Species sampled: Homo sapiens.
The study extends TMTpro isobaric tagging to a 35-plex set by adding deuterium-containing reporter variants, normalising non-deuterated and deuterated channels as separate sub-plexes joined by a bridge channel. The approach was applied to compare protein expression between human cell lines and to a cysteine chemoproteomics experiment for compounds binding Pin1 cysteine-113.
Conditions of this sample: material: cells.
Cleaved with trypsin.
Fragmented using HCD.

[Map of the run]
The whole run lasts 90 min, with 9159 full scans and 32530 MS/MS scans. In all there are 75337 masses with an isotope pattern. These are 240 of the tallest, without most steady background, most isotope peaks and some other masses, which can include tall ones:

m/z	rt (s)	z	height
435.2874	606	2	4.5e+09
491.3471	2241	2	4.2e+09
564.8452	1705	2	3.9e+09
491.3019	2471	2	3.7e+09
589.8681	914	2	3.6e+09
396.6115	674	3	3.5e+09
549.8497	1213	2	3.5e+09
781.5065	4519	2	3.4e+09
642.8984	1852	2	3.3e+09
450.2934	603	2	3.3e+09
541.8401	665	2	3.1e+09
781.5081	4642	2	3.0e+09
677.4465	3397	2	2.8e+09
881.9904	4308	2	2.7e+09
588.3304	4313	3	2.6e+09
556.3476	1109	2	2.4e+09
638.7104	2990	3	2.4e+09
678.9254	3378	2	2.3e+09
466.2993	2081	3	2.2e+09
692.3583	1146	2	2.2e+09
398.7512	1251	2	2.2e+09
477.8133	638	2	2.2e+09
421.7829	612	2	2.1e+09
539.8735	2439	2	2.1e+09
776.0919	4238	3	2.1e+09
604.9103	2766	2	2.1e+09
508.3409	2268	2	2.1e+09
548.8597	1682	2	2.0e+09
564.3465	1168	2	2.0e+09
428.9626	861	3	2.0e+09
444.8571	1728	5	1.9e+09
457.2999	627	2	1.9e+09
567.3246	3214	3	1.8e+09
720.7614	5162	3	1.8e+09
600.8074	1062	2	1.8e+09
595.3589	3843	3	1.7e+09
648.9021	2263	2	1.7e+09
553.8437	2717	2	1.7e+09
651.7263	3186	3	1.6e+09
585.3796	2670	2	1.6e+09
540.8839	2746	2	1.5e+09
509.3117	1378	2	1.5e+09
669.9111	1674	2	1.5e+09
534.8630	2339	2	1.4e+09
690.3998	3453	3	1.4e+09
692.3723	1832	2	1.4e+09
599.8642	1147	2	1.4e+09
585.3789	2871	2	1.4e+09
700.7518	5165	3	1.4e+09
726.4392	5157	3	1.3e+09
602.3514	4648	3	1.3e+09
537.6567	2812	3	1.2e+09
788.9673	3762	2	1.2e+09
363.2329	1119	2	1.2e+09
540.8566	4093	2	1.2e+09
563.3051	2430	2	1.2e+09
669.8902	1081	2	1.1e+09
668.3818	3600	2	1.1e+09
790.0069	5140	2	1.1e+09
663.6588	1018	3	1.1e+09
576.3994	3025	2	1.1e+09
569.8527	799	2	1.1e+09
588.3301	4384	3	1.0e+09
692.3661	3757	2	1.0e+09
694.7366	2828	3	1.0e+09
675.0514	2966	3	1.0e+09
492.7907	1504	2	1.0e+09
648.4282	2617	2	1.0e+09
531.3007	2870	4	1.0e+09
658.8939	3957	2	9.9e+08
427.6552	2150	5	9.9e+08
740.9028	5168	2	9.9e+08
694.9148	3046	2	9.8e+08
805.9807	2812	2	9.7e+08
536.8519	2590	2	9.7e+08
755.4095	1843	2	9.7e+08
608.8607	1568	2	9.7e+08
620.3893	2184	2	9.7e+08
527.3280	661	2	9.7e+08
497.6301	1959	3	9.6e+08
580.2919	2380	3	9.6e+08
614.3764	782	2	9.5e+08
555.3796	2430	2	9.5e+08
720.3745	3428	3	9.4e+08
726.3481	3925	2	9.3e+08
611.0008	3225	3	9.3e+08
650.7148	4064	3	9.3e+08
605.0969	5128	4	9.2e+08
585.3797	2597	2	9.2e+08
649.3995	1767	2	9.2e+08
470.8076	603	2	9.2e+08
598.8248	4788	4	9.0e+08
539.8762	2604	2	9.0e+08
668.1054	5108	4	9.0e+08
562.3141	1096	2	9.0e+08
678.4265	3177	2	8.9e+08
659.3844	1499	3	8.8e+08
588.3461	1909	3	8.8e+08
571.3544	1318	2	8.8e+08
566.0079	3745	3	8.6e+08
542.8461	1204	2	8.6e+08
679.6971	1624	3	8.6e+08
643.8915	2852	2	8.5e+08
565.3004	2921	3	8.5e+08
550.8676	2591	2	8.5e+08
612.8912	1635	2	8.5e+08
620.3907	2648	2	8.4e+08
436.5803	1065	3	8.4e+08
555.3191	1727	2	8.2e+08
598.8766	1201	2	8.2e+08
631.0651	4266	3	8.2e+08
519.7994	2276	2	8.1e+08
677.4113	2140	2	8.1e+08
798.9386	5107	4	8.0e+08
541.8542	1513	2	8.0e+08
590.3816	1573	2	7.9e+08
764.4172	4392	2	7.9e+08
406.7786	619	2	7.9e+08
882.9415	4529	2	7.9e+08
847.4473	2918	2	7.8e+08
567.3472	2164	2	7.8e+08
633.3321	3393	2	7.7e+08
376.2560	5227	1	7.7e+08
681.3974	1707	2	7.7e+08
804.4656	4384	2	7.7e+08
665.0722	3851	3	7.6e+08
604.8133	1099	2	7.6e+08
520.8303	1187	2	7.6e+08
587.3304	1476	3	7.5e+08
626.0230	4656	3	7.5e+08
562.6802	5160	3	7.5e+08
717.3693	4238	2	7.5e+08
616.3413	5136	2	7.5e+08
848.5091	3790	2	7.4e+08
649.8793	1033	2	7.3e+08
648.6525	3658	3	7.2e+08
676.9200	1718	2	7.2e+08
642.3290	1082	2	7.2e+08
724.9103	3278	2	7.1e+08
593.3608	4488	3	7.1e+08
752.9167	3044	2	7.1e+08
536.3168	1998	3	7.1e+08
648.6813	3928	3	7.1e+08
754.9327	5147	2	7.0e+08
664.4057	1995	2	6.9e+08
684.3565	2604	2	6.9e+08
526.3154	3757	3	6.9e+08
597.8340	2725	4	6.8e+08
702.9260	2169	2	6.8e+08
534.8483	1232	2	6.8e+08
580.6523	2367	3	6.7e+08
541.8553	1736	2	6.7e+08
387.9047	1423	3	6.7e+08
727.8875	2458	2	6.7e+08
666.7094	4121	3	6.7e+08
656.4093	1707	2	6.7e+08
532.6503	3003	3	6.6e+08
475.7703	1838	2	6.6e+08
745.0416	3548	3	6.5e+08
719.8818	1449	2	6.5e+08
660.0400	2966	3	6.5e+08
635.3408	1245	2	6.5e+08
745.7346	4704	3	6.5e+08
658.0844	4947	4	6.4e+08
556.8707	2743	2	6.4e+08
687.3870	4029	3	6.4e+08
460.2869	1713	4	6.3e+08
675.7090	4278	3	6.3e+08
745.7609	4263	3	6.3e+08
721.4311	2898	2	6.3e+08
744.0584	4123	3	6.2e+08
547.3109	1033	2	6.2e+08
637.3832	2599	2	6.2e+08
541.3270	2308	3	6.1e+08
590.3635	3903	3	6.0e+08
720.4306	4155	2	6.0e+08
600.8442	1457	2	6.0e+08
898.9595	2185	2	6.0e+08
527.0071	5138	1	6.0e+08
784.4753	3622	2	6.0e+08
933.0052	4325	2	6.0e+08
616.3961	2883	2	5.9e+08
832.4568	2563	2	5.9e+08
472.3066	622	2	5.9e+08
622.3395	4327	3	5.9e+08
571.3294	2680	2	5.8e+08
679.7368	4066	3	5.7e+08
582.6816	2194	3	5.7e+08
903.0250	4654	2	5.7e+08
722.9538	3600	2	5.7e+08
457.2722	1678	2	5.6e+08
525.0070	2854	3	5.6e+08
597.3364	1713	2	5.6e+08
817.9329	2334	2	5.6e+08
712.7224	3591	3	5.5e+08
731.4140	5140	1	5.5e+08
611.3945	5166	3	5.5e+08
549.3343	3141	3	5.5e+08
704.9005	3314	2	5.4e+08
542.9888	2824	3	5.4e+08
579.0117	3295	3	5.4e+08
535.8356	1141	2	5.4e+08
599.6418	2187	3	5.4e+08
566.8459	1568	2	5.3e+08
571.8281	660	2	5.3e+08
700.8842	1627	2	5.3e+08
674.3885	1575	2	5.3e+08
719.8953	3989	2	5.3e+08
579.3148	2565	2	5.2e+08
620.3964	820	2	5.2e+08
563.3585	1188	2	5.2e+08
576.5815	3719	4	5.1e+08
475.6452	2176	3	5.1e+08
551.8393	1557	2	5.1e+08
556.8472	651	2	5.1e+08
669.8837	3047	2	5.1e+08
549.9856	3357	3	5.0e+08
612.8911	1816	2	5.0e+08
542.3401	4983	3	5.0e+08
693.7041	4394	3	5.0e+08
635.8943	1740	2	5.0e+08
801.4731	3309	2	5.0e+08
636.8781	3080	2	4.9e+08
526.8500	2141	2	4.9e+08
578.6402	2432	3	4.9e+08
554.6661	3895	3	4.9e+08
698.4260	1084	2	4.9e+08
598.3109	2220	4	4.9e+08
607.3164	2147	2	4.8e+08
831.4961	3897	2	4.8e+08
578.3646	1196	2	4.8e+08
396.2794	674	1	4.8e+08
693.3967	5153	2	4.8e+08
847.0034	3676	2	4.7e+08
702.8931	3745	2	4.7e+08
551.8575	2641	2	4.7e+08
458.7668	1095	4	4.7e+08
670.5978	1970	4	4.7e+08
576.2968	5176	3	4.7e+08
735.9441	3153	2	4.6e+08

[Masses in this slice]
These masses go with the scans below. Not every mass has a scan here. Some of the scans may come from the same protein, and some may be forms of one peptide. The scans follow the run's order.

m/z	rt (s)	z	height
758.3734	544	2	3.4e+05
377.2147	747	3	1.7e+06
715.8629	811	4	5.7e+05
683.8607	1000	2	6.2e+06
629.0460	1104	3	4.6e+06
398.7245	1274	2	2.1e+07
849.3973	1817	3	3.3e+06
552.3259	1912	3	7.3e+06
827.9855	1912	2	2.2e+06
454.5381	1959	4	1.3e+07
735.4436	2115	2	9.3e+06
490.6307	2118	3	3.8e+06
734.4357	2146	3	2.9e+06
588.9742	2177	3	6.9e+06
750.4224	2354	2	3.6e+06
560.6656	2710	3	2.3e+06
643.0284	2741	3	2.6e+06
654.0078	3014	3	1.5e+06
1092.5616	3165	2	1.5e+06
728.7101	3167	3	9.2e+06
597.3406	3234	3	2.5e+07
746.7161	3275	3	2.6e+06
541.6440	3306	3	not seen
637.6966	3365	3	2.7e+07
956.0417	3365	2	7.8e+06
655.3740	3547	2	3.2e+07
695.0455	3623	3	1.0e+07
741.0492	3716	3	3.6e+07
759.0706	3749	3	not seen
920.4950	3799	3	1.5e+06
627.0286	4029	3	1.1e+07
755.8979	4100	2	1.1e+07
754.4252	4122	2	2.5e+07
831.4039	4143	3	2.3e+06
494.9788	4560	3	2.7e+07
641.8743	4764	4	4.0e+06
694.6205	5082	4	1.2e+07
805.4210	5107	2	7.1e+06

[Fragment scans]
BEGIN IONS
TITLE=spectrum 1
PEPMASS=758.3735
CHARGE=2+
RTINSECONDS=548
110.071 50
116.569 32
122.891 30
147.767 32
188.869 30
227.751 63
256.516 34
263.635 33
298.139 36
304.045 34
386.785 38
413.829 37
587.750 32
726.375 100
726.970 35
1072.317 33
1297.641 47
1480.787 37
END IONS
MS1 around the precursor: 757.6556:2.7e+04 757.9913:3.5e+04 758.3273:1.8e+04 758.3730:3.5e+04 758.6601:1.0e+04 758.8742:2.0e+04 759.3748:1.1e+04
First choice: unidentified

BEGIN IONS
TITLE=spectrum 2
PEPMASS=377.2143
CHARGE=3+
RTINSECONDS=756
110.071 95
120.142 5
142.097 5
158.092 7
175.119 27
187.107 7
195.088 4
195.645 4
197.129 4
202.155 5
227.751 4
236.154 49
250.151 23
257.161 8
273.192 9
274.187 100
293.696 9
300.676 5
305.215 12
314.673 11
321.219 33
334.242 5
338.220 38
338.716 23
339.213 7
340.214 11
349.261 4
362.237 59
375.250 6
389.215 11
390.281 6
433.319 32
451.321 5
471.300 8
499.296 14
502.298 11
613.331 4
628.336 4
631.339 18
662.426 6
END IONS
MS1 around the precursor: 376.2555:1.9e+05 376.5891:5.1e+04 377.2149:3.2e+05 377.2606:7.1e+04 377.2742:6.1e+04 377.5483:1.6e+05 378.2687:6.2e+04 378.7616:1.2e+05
First choice: (+304.21)-GHELDVR (prob. 0.99)
Marked peaks: y1 at 175.119; y2 at 274.187; y3 at 389.215; y4 at 502.298; y5 at 631.339; b1 at 362.237; b2 at 499.296; b2^2 at 250.151; b3 at 628.336; b3^2 at 314.673; y1-NH3 at 158.092; y2-NH3 at 257.161; y5-H2O at 613.331; a1 at 334.242; a2 at 471.300; imm. H at 110.071; whole tag at 305.215

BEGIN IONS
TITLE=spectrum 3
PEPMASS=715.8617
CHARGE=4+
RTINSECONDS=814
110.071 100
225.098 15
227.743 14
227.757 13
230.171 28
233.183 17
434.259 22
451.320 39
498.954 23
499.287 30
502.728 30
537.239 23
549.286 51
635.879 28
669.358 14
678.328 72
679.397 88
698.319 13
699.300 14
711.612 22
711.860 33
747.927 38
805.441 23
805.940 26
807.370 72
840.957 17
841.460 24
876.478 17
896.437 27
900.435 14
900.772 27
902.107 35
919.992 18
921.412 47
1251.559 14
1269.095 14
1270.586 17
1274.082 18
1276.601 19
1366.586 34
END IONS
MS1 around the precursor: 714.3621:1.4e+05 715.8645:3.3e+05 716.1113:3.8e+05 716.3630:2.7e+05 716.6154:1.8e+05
First choice: (+304.21)-EDEENTSAADHSEEEK(+304.21)K(+304.21) (prob. 0.99)
Marked peaks: y1 at 451.320; y5^2 at 635.879; y6^2 at 679.397; y7^2 at 747.927; y7^3 at 498.954; y8^2 at 805.441; y9^2 at 840.957; y10^2 at 876.478; y11^2 at 919.992; b1 at 434.259; b2 at 549.286; b3 at 678.328; b4 at 807.370; b5 at 921.412; b9 at 1251.559; b10 at 1366.586; p-NH3^4 at 711.612; internal HS at 225.098; imm. H at 110.071; y7^3 iso1 at 499.287; p-NH3^4 iso1 at 711.860; y8^2 iso1 at 805.940; y9^2 iso1 at 841.460

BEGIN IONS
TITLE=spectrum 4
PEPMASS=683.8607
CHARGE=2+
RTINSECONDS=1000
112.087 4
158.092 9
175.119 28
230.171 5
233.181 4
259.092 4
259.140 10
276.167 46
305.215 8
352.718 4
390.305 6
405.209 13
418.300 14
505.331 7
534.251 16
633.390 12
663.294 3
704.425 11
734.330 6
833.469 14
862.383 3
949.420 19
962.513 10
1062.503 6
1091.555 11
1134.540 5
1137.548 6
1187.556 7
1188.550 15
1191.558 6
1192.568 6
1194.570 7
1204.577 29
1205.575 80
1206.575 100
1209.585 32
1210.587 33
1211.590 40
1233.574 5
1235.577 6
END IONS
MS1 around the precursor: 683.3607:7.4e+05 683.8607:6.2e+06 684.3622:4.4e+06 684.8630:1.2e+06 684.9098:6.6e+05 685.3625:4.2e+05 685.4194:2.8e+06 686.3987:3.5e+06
First choice: (+304.21)-LSQAEEETR (prob. 0.99)
Marked peaks: y1 at 175.119; y2 at 276.167; y3 at 405.209; y4 at 534.251; y5 at 663.294; y6 at 734.330; y7 at 862.383; y8 at 949.420; b1 at 418.300; b2 at 505.331; b3 at 633.390; b4 at 704.425; b5 at 833.469; b6 at 962.513; b7 at 1091.555; y1-NH3 at 158.092; y2-NH3 at 259.140; a1 at 390.305; imm. R-NH3 at 112.087; whole tag at 305.215

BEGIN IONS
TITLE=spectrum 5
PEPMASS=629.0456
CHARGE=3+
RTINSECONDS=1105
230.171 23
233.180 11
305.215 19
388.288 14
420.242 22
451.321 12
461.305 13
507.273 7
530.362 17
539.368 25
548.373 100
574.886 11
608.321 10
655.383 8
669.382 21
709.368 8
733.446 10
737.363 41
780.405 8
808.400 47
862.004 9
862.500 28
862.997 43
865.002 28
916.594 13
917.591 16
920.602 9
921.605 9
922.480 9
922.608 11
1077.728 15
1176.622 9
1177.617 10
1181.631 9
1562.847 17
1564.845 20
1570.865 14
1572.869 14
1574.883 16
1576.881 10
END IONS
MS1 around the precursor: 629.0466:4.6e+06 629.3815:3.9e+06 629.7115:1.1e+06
First choice: (+304.21)-DSTEAPK(+304.21)PK(+304.21) (prob. 0.99)
Marked peaks: y1 at 451.321; y2 at 548.373; y4 at 1077.728; y4^2 at 539.368; y5^2 at 574.886; y8^2 at 733.446; b1 at 420.242; b2 at 507.273; b3 at 608.321; b4 at 737.363; b5 at 808.400; b7^2 at 669.382; y2-H2O at 530.362; a4 at 709.368; a5 at 780.405; whole tag at 305.215

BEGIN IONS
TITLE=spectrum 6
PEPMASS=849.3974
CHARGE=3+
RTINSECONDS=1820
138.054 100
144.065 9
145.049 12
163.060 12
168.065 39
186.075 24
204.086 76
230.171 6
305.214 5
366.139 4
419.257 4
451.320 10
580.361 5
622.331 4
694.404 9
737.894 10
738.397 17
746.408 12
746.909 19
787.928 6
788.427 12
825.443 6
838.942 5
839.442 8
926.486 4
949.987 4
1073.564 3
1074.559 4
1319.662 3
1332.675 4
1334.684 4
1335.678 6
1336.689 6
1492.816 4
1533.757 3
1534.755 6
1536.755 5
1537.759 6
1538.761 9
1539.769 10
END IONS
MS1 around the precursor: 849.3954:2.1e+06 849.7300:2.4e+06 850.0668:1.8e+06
First choice: none found

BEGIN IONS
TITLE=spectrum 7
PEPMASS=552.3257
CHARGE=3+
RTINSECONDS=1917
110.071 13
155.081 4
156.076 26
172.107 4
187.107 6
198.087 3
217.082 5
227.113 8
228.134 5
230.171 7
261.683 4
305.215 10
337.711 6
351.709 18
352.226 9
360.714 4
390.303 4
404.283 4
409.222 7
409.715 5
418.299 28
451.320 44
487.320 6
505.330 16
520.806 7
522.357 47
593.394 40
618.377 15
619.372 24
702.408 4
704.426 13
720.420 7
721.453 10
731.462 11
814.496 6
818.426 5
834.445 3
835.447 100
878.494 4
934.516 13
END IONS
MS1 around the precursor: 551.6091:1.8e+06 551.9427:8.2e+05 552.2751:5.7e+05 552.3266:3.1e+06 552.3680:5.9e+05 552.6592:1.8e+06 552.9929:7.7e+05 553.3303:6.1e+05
First choice: (+304.21)-LSNTDVQAAK(+304.21) (prob. 0.99)
Marked peaks: y1 at 451.320; y2 at 522.357; y2^2 at 261.683; y3 at 593.394; y4 at 721.453; b1 at 418.299; b2 at 505.330; b3 at 619.372; b4 at 720.420; b5 at 835.447; b6 at 934.516; y4-NH3 at 704.426; b2-H2O at 487.320; b4-H2O at 702.408; b5-NH3 at 818.426; a1 at 390.303; internal TD at 217.082; internal VQ at 228.134; whole tag at 305.215

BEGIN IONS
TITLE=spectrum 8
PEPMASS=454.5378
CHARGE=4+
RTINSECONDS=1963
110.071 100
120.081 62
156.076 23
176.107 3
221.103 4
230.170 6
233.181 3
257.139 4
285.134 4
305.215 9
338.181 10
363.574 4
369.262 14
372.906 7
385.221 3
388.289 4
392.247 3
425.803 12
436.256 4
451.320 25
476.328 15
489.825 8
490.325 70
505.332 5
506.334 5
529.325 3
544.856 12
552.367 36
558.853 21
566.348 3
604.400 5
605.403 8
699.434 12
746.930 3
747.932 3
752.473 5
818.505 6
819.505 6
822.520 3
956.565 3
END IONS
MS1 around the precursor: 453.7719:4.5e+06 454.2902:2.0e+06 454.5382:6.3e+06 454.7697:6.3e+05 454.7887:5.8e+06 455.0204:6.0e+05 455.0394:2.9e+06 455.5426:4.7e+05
First choice: (+304.21)-K(+304.21)LEHFTK(+304.21) (prob. 0.99)
Marked peaks: y1 at 451.320; y2 at 552.367; y3 at 699.434; b1^2 at 369.262; b2^2 at 425.803; b3^2 at 490.325; b4^2 at 558.853; b4^3 at 372.906; internal HF-CO at 257.139; internal HF at 285.134; imm. H at 110.071; imm. F at 120.081; whole tag at 305.215

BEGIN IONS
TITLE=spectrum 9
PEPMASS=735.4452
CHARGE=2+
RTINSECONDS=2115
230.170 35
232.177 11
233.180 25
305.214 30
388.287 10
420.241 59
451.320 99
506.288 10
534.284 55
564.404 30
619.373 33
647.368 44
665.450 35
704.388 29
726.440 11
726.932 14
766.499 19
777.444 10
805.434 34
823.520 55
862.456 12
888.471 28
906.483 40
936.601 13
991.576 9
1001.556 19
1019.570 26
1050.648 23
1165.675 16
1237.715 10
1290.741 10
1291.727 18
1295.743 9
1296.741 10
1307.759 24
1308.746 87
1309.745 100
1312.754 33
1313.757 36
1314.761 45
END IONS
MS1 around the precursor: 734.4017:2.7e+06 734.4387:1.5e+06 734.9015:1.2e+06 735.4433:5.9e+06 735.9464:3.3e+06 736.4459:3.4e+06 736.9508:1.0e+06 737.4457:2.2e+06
First choice: (+304.21)-DNLGTTIK(+304.21) (prob. 0.99)
Marked peaks: y1 at 451.320; y2 at 564.404; y3 at 665.450; y4 at 766.499; y5 at 823.520; y6 at 936.601; y7 at 1050.648; b1 at 420.241; b2 at 534.284; b3 at 647.368; b4 at 704.388; b5 at 805.434; b6 at 906.483; b7 at 1019.570; b6-H2O at 888.471; b7-H2O at 1001.556; a2 at 506.288; a3 at 619.373; a5 at 777.444; a7 at 991.576; p-H2O^2 at 726.440; p-NH3^2 at 726.932; whole tag at 305.214

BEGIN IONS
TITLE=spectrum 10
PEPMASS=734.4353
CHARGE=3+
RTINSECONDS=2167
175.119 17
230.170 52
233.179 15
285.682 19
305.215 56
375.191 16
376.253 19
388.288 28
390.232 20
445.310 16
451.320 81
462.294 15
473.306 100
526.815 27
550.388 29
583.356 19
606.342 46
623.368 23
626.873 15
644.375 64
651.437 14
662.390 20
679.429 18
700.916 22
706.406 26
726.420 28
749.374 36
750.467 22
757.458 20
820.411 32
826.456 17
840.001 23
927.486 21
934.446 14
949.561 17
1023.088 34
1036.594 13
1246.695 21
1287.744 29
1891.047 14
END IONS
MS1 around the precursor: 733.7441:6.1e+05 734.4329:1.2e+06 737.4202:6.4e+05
First choice: (+304.21)-AK(+304.21)DELSAQAEVK(+304.21) (prob. 0.99)
Marked peaks: y1 at 451.320; y2 at 550.388; y3 at 679.429; y4 at 750.467; y6 at 949.561; y7 at 1036.594; b1 at 376.253; b3^2 at 462.294; b4^2 at 526.815; b5^2 at 583.356; b6^2 at 626.873; b7^2 at 662.390; b8^2 at 726.420; b10^2 at 826.456; whole tag at 305.215

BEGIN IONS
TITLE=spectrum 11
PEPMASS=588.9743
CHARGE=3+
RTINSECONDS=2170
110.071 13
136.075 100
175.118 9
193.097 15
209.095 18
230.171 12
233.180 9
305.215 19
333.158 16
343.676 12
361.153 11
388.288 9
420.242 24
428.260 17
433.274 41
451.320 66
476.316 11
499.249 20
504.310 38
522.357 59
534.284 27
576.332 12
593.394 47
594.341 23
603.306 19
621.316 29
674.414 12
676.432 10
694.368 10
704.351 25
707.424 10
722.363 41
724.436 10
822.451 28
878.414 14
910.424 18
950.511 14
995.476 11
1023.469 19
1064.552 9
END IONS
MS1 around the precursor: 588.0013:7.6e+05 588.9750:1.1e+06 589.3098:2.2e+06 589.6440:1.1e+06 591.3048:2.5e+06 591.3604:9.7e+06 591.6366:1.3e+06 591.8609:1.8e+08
First choice: not identified

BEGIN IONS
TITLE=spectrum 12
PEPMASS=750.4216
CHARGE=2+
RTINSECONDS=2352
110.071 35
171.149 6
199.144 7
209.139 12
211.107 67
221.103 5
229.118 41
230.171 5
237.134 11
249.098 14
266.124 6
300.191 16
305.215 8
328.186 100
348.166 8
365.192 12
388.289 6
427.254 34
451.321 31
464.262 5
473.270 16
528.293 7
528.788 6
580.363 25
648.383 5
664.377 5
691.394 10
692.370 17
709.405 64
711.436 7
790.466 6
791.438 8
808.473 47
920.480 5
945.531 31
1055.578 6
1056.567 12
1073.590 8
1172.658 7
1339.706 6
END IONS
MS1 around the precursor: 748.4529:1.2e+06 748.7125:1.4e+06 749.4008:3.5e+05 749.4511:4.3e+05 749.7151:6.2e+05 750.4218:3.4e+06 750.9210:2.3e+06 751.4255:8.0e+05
First choice: (+42.01)-SVVVQHVEEK(+304.21) (prob. 0.99)
Marked peaks: y1 at 451.321; y2 at 580.363; y3 at 709.405; y4 at 808.473; y5 at 945.531; y5^2 at 473.270; y6 at 1073.590; y7 at 1172.658; b2 at 229.118; b3 at 328.186; b4 at 427.254; b6 at 692.370; b7 at 791.438; b8 at 920.480; y3-H2O at 691.394; y4-H2O at 790.466; y5-H2O^2 at 464.262; y6-H2O at 1055.578; y6-NH3 at 1056.567; y6-H2O^2 at 528.293; y6-NH3^2 at 528.788; b2-H2O at 211.107; a3 at 300.191; a6 at 664.377; internal VV-CO at 171.149; internal VV at 199.144; internal HV-CO at 209.139; internal HV at 237.134; internal QH at 266.124; internal VQH at 365.192; imm. H at 110.071; whole tag at 305.215

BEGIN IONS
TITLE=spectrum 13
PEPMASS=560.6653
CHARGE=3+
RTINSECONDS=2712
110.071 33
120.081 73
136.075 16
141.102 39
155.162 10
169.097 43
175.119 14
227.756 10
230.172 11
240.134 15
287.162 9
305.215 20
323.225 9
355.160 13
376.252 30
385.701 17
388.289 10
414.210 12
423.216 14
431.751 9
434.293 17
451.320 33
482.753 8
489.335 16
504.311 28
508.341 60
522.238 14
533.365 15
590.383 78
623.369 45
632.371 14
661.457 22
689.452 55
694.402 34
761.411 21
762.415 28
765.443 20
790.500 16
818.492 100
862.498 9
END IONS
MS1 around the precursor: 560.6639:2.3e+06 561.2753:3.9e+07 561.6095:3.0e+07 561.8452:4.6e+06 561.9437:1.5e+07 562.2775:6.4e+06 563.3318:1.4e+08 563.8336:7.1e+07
First choice: unknown

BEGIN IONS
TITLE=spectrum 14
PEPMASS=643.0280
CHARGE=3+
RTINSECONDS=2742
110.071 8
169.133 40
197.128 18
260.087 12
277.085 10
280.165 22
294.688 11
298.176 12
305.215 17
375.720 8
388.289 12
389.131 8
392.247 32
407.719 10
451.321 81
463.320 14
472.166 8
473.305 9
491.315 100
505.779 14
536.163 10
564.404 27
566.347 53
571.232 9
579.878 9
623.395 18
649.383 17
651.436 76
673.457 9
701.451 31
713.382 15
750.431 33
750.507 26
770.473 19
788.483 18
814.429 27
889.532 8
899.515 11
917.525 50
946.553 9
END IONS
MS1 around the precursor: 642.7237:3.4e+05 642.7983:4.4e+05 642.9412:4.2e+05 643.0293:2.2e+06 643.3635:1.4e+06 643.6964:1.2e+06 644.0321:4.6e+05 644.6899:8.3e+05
First choice: (+304.21)-SVPLSEPVTM(+15.99)DK(+304.21) (prob. 0.99)
Marked peaks: y1 at 451.321; y2 at 566.347; y3 at 713.382; y4 at 814.429; y4^2 at 407.719; y6^2 at 505.779; b1 at 392.247; b2 at 491.315; b4 at 701.451; b5 at 788.483; b6 at 917.525; y3-CH4SO at 649.383; y4-CH4SO at 750.431; y4-CH4SO^2 at 375.720; y6-CH4SO at 946.553; b2-H2O at 473.305; b5-H2O at 770.473; b6-H2O at 899.515; a2 at 463.320; a4 at 673.457; a6 at 889.532; internal VP-CO at 169.133; internal VP at 197.128; internal PLS-H2O at 280.165; internal PLS at 298.176; whole tag at 305.215

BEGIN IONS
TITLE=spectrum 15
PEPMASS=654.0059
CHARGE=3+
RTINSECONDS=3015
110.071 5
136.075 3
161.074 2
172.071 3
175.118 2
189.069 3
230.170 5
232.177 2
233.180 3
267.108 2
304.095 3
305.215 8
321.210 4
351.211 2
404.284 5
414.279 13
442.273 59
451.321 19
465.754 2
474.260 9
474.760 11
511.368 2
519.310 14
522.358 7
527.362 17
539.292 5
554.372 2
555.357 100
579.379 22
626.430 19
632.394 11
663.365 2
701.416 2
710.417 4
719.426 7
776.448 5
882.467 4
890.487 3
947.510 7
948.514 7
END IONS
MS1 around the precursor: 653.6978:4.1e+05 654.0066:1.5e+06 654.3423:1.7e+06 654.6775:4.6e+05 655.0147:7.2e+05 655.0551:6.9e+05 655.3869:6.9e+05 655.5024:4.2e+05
First choice: (+304.21)-VDISGNGMGDMGAK(+304.21) (prob. 0.99)
Marked peaks: y1 at 451.321; y2 at 522.358; y3 at 579.379; y4 at 710.417; y6 at 882.467; b1 at 404.284; b2 at 519.310; b3 at 632.394; b4 at 719.426; b5 at 776.448; b6 at 890.487; b7 at 947.510; b4-H2O at 701.416; internal MGD at 304.095; whole tag at 305.215; b7 iso1 at 948.514

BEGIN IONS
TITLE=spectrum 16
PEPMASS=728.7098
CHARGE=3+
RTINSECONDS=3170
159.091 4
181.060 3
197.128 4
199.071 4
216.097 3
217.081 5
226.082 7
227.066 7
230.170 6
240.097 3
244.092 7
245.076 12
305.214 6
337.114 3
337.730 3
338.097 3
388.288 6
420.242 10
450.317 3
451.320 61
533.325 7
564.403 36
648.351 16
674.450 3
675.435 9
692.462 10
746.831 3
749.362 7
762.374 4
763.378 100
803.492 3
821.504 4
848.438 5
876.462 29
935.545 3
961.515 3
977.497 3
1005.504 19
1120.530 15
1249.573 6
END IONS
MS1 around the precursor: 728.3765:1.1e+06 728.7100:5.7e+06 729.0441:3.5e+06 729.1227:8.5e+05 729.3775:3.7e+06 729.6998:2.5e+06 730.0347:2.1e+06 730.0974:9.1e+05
First choice: (+304.21)-DLDDIEDENEQLK(+304.21) (prob. 0.99)
Marked peaks: y1 at 451.320; y2 at 564.403; y3 at 692.462; y4 at 821.504; y5 at 935.545; b1 at 420.242; b2 at 533.325; b3 at 648.351; b4 at 763.378; b5 at 876.462; b6 at 1005.504; b7 at 1120.530; b8 at 1249.573; y3-H2O at 674.450; y3-NH3 at 675.435; y4-H2O at 803.492; internal EN-CO at 216.097; internal ED-CO at 217.081; internal EN-H2O at 226.082; internal ED-H2O at 227.066; internal EN at 244.092; internal ED at 245.076; whole tag at 305.214

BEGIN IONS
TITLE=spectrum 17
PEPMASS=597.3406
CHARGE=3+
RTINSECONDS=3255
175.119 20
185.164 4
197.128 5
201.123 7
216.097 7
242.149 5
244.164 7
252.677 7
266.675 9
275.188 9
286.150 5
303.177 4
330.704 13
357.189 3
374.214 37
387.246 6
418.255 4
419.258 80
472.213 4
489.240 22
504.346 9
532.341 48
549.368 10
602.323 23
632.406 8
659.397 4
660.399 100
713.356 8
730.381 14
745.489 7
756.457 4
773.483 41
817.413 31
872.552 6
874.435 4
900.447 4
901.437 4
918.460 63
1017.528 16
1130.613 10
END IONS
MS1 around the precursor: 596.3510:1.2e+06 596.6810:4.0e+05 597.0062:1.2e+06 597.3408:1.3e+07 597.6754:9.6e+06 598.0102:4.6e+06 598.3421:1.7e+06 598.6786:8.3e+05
First choice: (+304.21)-NIQLVTSQIDAQR (prob. 0.99)
Marked peaks: y1 at 175.119; y2 at 303.177; y3 at 374.214; y4 at 489.240; y5 at 602.323; y6 at 730.381; y7 at 817.413; y8 at 918.460; y9 at 1017.528; y10 at 1130.613; b1 at 419.258; b2 at 532.341; b3 at 660.399; b4 at 773.483; b5 at 872.552; y2-NH3 at 286.150; y3-NH3 at 357.189; y4-NH3 at 472.213; y6-NH3 at 713.356; y8-H2O at 900.447; y8-NH3 at 901.437; b4-NH3 at 756.457; a2 at 504.346; a3 at 632.406; a4 at 745.489; internal VT at 201.123; internal SQ at 216.097; internal IQ at 242.149

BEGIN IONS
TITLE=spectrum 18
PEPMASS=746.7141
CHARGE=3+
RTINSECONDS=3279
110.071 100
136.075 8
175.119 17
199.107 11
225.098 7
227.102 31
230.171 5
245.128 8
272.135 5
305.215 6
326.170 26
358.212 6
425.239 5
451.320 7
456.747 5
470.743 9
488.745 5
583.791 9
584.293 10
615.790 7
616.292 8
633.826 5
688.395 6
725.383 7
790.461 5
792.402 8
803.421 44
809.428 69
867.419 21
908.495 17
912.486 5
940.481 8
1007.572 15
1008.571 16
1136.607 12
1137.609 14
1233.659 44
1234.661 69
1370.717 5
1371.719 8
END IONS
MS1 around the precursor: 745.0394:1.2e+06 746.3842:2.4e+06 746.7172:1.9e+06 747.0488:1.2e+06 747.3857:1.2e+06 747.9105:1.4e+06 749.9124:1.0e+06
First choice: (+304.21)-M(+15.99)QTADHPEVVPFLYNR selected as M+1 (prob. 0.90)
Marked peaks: y1 at 175.119; y6 at 809.428; y7 at 908.495; y8 at 1007.572; y9 at 1136.607; y10 at 1233.659; y11 at 1370.717; b5 at 867.419; b8^2 at 615.790; y2-NH3 at 272.135; y6-NH3 at 792.402; b4-CH4SO at 688.395; b5-CH4SO at 803.421; b6-CH4SO at 940.481; internal PE-CO at 199.107; internal PE at 227.102; internal PF at 245.128; internal PEV at 326.170; internal PFL at 358.212; internal PEVV at 425.239; imm. H at 110.071; imm. Y at 136.075; whole tag at 305.215; b8^2 iso1 at 616.292; y8 iso1 at 1008.571; y9 iso1 at 1137.609; y10 iso1 at 1234.661; y11 iso1 at 1371.719

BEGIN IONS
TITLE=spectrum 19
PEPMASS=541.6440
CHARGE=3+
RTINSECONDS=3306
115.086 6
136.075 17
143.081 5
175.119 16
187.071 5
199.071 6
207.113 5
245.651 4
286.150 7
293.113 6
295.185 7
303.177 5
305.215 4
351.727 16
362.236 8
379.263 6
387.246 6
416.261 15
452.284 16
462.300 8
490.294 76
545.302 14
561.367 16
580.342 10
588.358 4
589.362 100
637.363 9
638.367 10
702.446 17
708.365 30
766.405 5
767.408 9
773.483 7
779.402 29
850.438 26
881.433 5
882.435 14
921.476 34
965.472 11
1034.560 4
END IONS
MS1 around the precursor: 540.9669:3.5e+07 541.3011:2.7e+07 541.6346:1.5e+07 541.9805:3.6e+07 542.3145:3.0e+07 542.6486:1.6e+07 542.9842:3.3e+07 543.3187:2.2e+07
First choice: (+304.21)-GQVLAAAYELQR (prob. 0.99)
Marked peaks: y1 at 175.119; y2 at 303.177; y3 at 416.261; y4 at 545.302; y5 at 708.365; y6 at 779.402; y7 at 850.438; y8 at 921.476; y9 at 1034.560; b1 at 362.236; b2 at 490.294; b3 at 589.362; b4 at 702.446; b5 at 773.483; y2-NH3 at 286.150; a2 at 462.300; a3 at 561.367; internal AA-CO at 115.086; internal AA at 143.081; internal YE at 293.113; imm. Y at 136.075; whole tag at 305.215

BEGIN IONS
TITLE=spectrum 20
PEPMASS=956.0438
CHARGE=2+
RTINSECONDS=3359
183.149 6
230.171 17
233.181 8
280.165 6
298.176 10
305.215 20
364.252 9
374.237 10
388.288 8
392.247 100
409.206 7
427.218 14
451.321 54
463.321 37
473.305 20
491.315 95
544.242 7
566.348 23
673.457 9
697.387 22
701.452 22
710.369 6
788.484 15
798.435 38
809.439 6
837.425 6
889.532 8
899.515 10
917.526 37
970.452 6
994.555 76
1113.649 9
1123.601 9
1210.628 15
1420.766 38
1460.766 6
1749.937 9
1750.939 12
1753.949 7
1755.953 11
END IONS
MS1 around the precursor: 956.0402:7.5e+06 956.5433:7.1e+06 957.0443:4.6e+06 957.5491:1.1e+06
Compared with scan 14, the neutral mass is about 15.99 Da lighter. Shared peaks include that scan's b1, b2, b4, b5, b6, y1 and y2. Moved by the same mass: scan 14's y3 to 697.387, y4 to 798.435.
First choice: (+304.21)-SVPLSEPVTMDK(+304.21) (prob. 0.99)
Marked peaks: y1 at 451.321; y2 at 566.348; y3 at 697.387; y4 at 798.435; y6 at 994.555; y7 at 1123.601; y8 at 1210.628; y10 at 1420.766; b1 at 392.247; b2 at 491.315; b4 at 701.452; b5 at 788.484; b6 at 917.526; b8 at 1113.649; b11 at 1460.766; b2-H2O at 473.305; b6-H2O at 899.515; a1 at 364.252; a2 at 463.321; a4 at 673.457; a6 at 889.532; internal PLS-H2O at 280.165; internal PLS at 298.176; internal PLSE at 427.218; internal PVTMD at 544.242; whole tag at 305.215

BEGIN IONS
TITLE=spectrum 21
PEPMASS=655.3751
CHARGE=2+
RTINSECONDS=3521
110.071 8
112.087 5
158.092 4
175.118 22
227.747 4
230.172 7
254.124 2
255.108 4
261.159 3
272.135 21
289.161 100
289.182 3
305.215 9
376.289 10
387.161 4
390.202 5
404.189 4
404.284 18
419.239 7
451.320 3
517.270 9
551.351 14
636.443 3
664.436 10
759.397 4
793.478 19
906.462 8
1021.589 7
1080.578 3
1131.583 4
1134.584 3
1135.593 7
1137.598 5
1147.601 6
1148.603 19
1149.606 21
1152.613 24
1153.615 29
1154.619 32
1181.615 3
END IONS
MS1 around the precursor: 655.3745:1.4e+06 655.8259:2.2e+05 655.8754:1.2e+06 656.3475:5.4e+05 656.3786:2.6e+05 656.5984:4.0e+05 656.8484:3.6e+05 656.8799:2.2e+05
First choice: (+304.21)-VFLEIDNR (prob. 0.99)
Marked peaks: y1 at 175.118; y2 at 289.161; y3 at 404.189; y4 at 517.270; y6 at 759.397; y7 at 906.462; b1 at 404.284; b2 at 551.351; b3 at 664.436; b4 at 793.478; b6 at 1021.589; y1-NH3 at 158.092; y2-NH3 at 272.135; y3-NH3 at 387.161; a1 at 376.289; a3 at 636.443; internal FL at 261.159; internal FLE at 390.202; imm. R-NH3 at 112.087; whole tag at 305.215

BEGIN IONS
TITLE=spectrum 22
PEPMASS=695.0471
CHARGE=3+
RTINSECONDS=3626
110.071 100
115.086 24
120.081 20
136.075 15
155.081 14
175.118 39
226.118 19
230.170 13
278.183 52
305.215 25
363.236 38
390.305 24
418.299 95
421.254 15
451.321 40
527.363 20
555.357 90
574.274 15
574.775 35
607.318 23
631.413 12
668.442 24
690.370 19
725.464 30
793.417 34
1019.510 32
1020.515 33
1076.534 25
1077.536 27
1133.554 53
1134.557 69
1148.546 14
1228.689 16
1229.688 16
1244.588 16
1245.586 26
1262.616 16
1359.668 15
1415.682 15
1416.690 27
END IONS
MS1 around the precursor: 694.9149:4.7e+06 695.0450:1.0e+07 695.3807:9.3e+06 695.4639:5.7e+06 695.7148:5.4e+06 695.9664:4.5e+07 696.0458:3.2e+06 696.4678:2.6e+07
First choice: (+304.21)-IHLGPQGGPESVGEVFR (prob. 0.99)
Marked peaks: y1 at 175.118; y3 at 421.254; y5 at 607.318; y7 at 793.417; y9 at 1019.510; y10 at 1076.534; y11 at 1133.554; y14 at 1415.682; b1 at 418.299; b2 at 555.357; b2^2 at 278.183; b3 at 668.442; b4 at 725.464; b4^2 at 363.236; y12-NH3 at 1244.588; a1 at 390.305; a2 at 527.363; internal GP at 155.081; internal PQ at 226.118; imm. H at 110.071; imm. F at 120.081; whole tag at 305.215; y9 iso1 at 1020.515; y10 iso1 at 1077.536; y11 iso1 at 1134.557

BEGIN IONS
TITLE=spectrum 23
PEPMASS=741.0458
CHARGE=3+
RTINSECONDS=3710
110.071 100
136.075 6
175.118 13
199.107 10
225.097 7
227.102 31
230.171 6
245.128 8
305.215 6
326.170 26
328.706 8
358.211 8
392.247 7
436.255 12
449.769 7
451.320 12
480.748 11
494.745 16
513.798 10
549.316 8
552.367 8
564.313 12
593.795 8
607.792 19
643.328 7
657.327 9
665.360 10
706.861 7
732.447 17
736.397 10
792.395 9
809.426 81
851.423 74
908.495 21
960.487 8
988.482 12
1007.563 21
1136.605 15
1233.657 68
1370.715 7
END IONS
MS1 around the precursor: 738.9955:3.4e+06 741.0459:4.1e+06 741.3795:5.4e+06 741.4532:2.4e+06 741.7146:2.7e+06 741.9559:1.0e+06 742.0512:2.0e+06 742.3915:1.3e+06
First choice: (+304.21)-MQTADHPEVVPFLYNR (prob. 0.90)
Marked peaks: y1 at 175.118; y6 at 809.426; y7 at 908.495; y8 at 1007.563; y9 at 1136.605; y10 at 1233.657; y11 at 1370.715; b1 at 436.255; b2 at 564.313; b3 at 665.360; b4 at 736.397; b5 at 851.423; b6 at 988.482; b6^2 at 494.745; b8^2 at 607.792; b9^2 at 657.327; b10^2 at 706.861; y6-NH3 at 792.395; a6 at 960.487; internal PE-CO at 199.107; internal PE at 227.102; internal PF at 245.128; internal PEV at 326.170; internal PFL at 358.211; imm. H at 110.071; imm. Y at 136.075; whole tag at 305.215

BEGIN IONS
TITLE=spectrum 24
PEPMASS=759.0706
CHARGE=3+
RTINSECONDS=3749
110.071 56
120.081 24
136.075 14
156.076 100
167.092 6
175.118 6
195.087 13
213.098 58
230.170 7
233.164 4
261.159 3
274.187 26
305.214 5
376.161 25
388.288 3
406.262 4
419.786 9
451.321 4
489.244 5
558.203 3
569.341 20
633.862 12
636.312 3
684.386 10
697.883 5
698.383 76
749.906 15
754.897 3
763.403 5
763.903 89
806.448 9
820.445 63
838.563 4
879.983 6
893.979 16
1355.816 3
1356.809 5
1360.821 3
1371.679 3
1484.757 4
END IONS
First choice: (+304.21)-TK(+304.21)PSDEEMLFIYGH (prob. 0.99)
Marked peaks: y1 at 156.076; y2 at 213.098; y3 at 376.161; y4 at 489.244; y5 at 636.312; b1 at 406.262; b2 at 838.563; b2^2 at 419.786; b5^2 at 569.341; b6^2 at 633.862; b7^2 at 698.383; b8^2 at 763.903; b9^2 at 820.445; b10^2 at 893.979; y2-H2O at 195.087; b8-H2O^2 at 754.897; internal LF-CO at 233.164; internal LF at 261.159; internal PSDEE at 558.203; imm. H at 110.071; imm. F at 120.081; imm. Y at 136.075; whole tag at 305.214

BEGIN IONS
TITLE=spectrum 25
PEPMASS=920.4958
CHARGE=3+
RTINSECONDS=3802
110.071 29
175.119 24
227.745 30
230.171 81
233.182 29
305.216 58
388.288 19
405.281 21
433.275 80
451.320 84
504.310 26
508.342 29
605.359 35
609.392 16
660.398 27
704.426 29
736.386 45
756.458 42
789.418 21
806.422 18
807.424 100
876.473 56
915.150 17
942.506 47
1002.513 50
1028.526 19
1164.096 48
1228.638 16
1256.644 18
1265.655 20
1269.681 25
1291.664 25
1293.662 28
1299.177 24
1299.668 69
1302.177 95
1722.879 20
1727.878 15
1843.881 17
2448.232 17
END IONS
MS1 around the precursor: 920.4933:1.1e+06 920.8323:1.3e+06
First choice: (+304.21)-QATVGDIN(+0.98)TERPGMLDFTGK(+304.21) (prob. 0.65); alternatively (+304.21)-QATVGDINTERPGMLDFTGK(+304.21) selected as M+1 (prob. 0.20); alternatively anything else (prob. 0.15)
The extra dalton could be deamidation or an isotope peak.
Marked peaks (best match): y1 at 451.320; y2 at 508.342; y3 at 609.392; y4 at 756.458; y9 at 1269.681; y14^2 at 942.506; y16^2 at 1028.526; y19^2 at 1164.096; b1 at 433.275; b2 at 504.310; b3 at 605.359; b4 at 704.426; b6 at 876.473; b16^2 at 1002.513; a1 at 405.281; whole tag at 305.216

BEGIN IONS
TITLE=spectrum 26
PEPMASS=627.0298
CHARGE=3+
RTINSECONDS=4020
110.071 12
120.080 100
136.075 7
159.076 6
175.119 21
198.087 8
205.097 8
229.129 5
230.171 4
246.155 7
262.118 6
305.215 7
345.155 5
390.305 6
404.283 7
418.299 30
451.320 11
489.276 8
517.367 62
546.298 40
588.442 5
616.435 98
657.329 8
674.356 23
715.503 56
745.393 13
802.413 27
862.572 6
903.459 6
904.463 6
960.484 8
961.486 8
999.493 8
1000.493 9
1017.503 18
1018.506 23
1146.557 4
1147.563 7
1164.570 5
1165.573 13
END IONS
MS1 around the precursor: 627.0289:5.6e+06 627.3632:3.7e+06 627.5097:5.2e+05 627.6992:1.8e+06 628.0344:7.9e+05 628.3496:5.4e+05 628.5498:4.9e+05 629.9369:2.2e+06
First choice: (+304.21)-LVVVFGGTGAQGGSVAR (prob. 0.99)
Marked peaks: y1 at 175.119; y2 at 246.155; y5 at 489.276; y6 at 546.298; y7 at 674.356; y8 at 745.393; y9 at 802.413; y10 at 903.459; y11 at 960.484; y12 at 1017.503; y13 at 1164.570; b1 at 418.299; b2 at 517.367; b3 at 616.435; b4 at 715.503; b5 at 862.572; y2-NH3 at 229.129; y7-NH3 at 657.329; y12-H2O at 999.493; y13-H2O at 1146.557; a1 at 390.305; a3 at 588.442; internal GT at 159.076; internal FG at 205.097; internal FGG at 262.118; imm. F at 120.080; whole tag at 305.215; y10 iso1 at 904.463; y11 iso1 at 961.486; y12-H2O iso1 at 1000.493; y12 iso1 at 1018.506

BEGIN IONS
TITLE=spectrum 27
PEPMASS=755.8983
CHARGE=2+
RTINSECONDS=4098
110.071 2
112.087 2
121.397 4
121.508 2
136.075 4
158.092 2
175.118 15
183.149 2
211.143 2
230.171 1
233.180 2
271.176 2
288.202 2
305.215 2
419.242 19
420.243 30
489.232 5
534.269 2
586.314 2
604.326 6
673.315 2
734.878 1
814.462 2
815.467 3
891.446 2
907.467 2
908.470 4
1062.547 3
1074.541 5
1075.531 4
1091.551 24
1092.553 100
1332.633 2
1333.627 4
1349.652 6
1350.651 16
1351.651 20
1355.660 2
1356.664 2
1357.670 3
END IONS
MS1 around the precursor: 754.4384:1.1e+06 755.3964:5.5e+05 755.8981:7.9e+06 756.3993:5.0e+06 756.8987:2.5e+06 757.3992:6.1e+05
First choice: (+304.21)-DPSPLYDMLR (prob. 0.99)
Marked peaks: y1 at 175.118; y2 at 288.202; y3 at 419.242; y4 at 534.269; y7 at 907.467; y9 at 1091.551; b1 at 420.243; b3 at 604.326; b5 at 814.462; b7 at 1092.553; y1-NH3 at 158.092; y2-NH3 at 271.176; b3-H2O at 586.314; b7-H2O at 1074.541; internal PL-CO at 183.149; internal PL at 211.143; internal PLYD at 489.232; internal PSPLYD at 673.315; imm. R-NH3 at 112.087; imm. Y at 136.075; whole tag at 305.215

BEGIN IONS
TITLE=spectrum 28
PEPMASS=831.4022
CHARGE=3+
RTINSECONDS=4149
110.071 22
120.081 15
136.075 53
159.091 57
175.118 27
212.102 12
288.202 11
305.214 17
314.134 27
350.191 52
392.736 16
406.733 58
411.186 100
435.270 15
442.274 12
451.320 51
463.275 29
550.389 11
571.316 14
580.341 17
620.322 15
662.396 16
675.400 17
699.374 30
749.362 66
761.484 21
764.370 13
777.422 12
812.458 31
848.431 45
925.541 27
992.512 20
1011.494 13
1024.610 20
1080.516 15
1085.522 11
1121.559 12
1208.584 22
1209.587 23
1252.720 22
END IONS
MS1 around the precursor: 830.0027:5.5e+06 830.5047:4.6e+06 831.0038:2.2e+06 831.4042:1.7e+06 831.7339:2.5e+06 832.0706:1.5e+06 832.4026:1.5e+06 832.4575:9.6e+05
First choice: (+304.21)-EGEEVYSWSESQDQVFLR (prob. 0.99)
Marked peaks: y1 at 175.118; y2 at 288.202; y3 at 435.270; y5 at 662.396; y6 at 777.422; y8 at 992.512; y9 at 1121.559; y10 at 1208.584; b3 at 620.322; b4 at 749.362; b5 at 848.431; b6 at 1011.494; b7-H2O at 1080.516; imm. F at 120.081; imm. Y at 136.075; imm. W at 159.091; whole tag at 305.214; y10 iso1 at 1209.587

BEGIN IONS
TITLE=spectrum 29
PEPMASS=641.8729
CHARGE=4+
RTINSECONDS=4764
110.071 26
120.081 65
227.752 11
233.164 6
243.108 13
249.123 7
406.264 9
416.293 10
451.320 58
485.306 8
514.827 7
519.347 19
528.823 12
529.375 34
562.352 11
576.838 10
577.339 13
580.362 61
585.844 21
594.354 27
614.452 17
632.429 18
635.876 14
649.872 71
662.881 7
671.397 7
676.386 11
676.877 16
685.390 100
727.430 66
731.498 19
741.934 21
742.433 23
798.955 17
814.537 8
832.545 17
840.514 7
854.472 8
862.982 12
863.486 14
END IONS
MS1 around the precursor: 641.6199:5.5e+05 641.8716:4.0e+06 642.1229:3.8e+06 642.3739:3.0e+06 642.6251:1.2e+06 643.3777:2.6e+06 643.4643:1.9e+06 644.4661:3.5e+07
First choice: (+304.21)-TLIVTHSNQALNQLFEK(+304.21) (prob. 0.99)
Marked peaks: y1 at 451.320; y2 at 580.362; y3 at 727.430; y4 at 840.514; b1 at 406.264; b2 at 519.347; b3 at 632.429; b4 at 731.498; b5 at 832.545; b6^2 at 485.306; b7^2 at 528.823; b8^2 at 585.844; b9^2 at 649.872; b10^2 at 685.390; b11^2 at 741.934; b12^2 at 798.955; b13^2 at 862.982; y2-H2O at 562.352; b5-H2O at 814.537; b8-H2O^2 at 576.838; b10-H2O^2 at 676.386; b10-NH3^2 at 676.877; b13-NH3^2 at 854.472; internal NQ at 243.108; imm. H at 110.071; imm. F at 120.081; b8-H2O^2 iso1 at 577.339; b11^2 iso1 at 742.433; b13^2 iso1 at 863.486

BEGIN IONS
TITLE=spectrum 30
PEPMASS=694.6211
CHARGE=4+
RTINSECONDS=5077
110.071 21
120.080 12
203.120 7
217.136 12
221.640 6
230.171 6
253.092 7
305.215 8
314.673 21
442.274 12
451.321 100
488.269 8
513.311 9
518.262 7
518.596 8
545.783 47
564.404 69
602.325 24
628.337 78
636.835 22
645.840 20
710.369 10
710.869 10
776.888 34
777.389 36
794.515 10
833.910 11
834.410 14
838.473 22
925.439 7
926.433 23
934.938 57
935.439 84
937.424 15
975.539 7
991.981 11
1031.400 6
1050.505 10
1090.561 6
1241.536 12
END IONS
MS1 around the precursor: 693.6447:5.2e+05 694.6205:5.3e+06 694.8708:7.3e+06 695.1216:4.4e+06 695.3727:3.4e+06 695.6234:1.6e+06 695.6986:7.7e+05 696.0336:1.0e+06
First choice: (+304.21)-HADPLHDLSFDNSDLVMLK(+304.21) (prob. 0.99)
Marked peaks: y1 at 451.321; y2 at 564.404; y4 at 794.515; b1 at 442.274; b1^2 at 221.640; b2 at 513.311; b3 at 628.337; b3^2 at 314.673; b5 at 838.473; b6 at 975.539; b6^2 at 488.269; b7 at 1090.561; b7^2 at 545.783; b8^2 at 602.325; b9^2 at 645.840; b11^2 at 776.888; b11^3 at 518.262; b12^2 at 833.910; b14^2 at 934.938; b9-H2O^2 at 636.835; b10-H2O^2 at 710.369; b14-NH3^2 at 926.433; internal HD at 253.092; imm. H at 110.071; imm. F at 120.080; whole tag at 305.215; b11^3 iso1 at 518.596; b10-H2O^2 iso1 at 710.869; b11^2 iso1 at 777.389; b12^2 iso1 at 834.410; b14^2 iso1 at 935.439

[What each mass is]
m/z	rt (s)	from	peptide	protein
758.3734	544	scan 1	unknown	-
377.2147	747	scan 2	(+304.21)-GHELDVR	PLAA
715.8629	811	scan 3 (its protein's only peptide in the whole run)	(+304.21)-EDEENTSAADHSEEEK(+304.21)K(+304.21)	TCF3 (rests on one peptide)
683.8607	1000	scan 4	(+304.21)-LSQAEEETR	HEXIM2
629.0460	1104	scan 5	(+304.21)-DSTEAPK(+304.21)PK(+304.21)	INTS1
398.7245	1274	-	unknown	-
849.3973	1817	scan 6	unknown	-
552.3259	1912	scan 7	(+304.21)-LSNTDVQAAK(+304.21)	UQCRC2
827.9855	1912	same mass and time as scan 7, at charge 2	(+304.21)-LSNTDVQAAK(+304.21)	UQCRC2
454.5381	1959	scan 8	(+304.21)-K(+304.21)LEHFTK(+304.21)	CARMIL1
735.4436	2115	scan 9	(+304.21)-DNLGTTIK(+304.21)	INTS1
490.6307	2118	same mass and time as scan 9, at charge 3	(+304.21)-DNLGTTIK(+304.21)	INTS1
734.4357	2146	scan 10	(+304.21)-AK(+304.21)DELSAQAEVK(+304.21)	SPTBN2
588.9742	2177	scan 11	unknown	-
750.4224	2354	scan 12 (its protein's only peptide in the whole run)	(+42.01)-SVVVQHVEEK(+304.21)	CCDC71 (rests on one peptide)
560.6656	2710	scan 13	unknown	-
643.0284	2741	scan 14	(+304.21)-SVPLSEPVTM(+15.99)DK(+304.21)	AQR
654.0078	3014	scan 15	(+304.21)-VDISGNGMGDMGAK(+304.21)	CARMIL1
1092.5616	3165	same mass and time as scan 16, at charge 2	(+304.21)-DLDDIEDENEQLK(+304.21)	PAWR
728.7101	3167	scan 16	(+304.21)-DLDDIEDENEQLK(+304.21)	PAWR
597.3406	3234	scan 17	(+304.21)-NIQLVTSQIDAQR	ALYREF
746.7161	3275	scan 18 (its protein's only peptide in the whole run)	(+304.21)-M(+15.99)QTADHPEVVPFLYNR selected as M+1	DAXX (rests on one peptide)
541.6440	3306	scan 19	(+304.21)-GQVLAAAYELQR	SPTBN2
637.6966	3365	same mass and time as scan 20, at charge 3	(+304.21)-SVPLSEPVTMDK(+304.21)	AQR
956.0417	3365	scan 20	(+304.21)-SVPLSEPVTMDK(+304.21)	AQR
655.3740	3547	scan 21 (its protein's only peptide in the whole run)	(+304.21)-VFLEIDNR	NOTCH2 (rests on one peptide)
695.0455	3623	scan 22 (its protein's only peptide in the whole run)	(+304.21)-IHLGPQGGPESVGEVFR	ARMC5 (rests on one peptide)
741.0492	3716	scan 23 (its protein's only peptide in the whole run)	(+304.21)-MQTADHPEVVPFLYNR	DAXX (rests on one peptide)
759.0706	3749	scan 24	(+304.21)-TK(+304.21)PSDEEMLFIYGH	DBI
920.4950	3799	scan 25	(+304.21)-QATVGDIN(+0.98)TERPGMLDFTGK(+304.21) (uncertain)	DBI
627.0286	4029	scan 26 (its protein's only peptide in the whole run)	(+304.21)-LVVVFGGTGAQGGSVAR	NMRAL1 (rests on one peptide)
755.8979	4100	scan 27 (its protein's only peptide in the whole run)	(+304.21)-DPSPLYDMLR	MDM4 (rests on one peptide)
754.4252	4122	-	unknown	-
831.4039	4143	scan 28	(+304.21)-EGEEVYSWSESQDQVFLR	INTS1
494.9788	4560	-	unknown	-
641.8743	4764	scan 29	(+304.21)-TLIVTHSNQALNQLFEK(+304.21)	AQR
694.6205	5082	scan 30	(+304.21)-HADPLHDLSFDNSDLVMLK(+304.21)	INTS1
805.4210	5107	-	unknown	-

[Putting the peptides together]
- Scans 5, 9, 28 and 30: 4 peptides of Integrator complex subunit 1 (INTS1, Q8N201). These scans cover residues 436-443, 1136-1153, 1317-1325 and 1981-1999 of its 2190 residues.
- Scans 8 and 15: 2 peptides of F-actin-uncapping protein LRRC16A (CARMIL1, Q5VZK9). These scans cover residues 576-589 and 981-987 of its 1371 residues.
- Scans 10 and 19: 2 peptides of Spectrin beta chain, non-erythrocytic 2 (SPTBN2, O15020). These scans cover residues 1617-1628 and 1794-1805 of its 2390 residues.
- Scans 14, 20 and 29: 2 peptides of RNA helicase aquarius (AQR, O60306). These scans cover residues 235-246 and 849-865 of its 1485 residues.
- Scans 24 and 25: 2 peptides of Acyl-CoA-binding protein (DBI, P07108). These scans cover residues 18-31 and 34-53 of its 87 residues.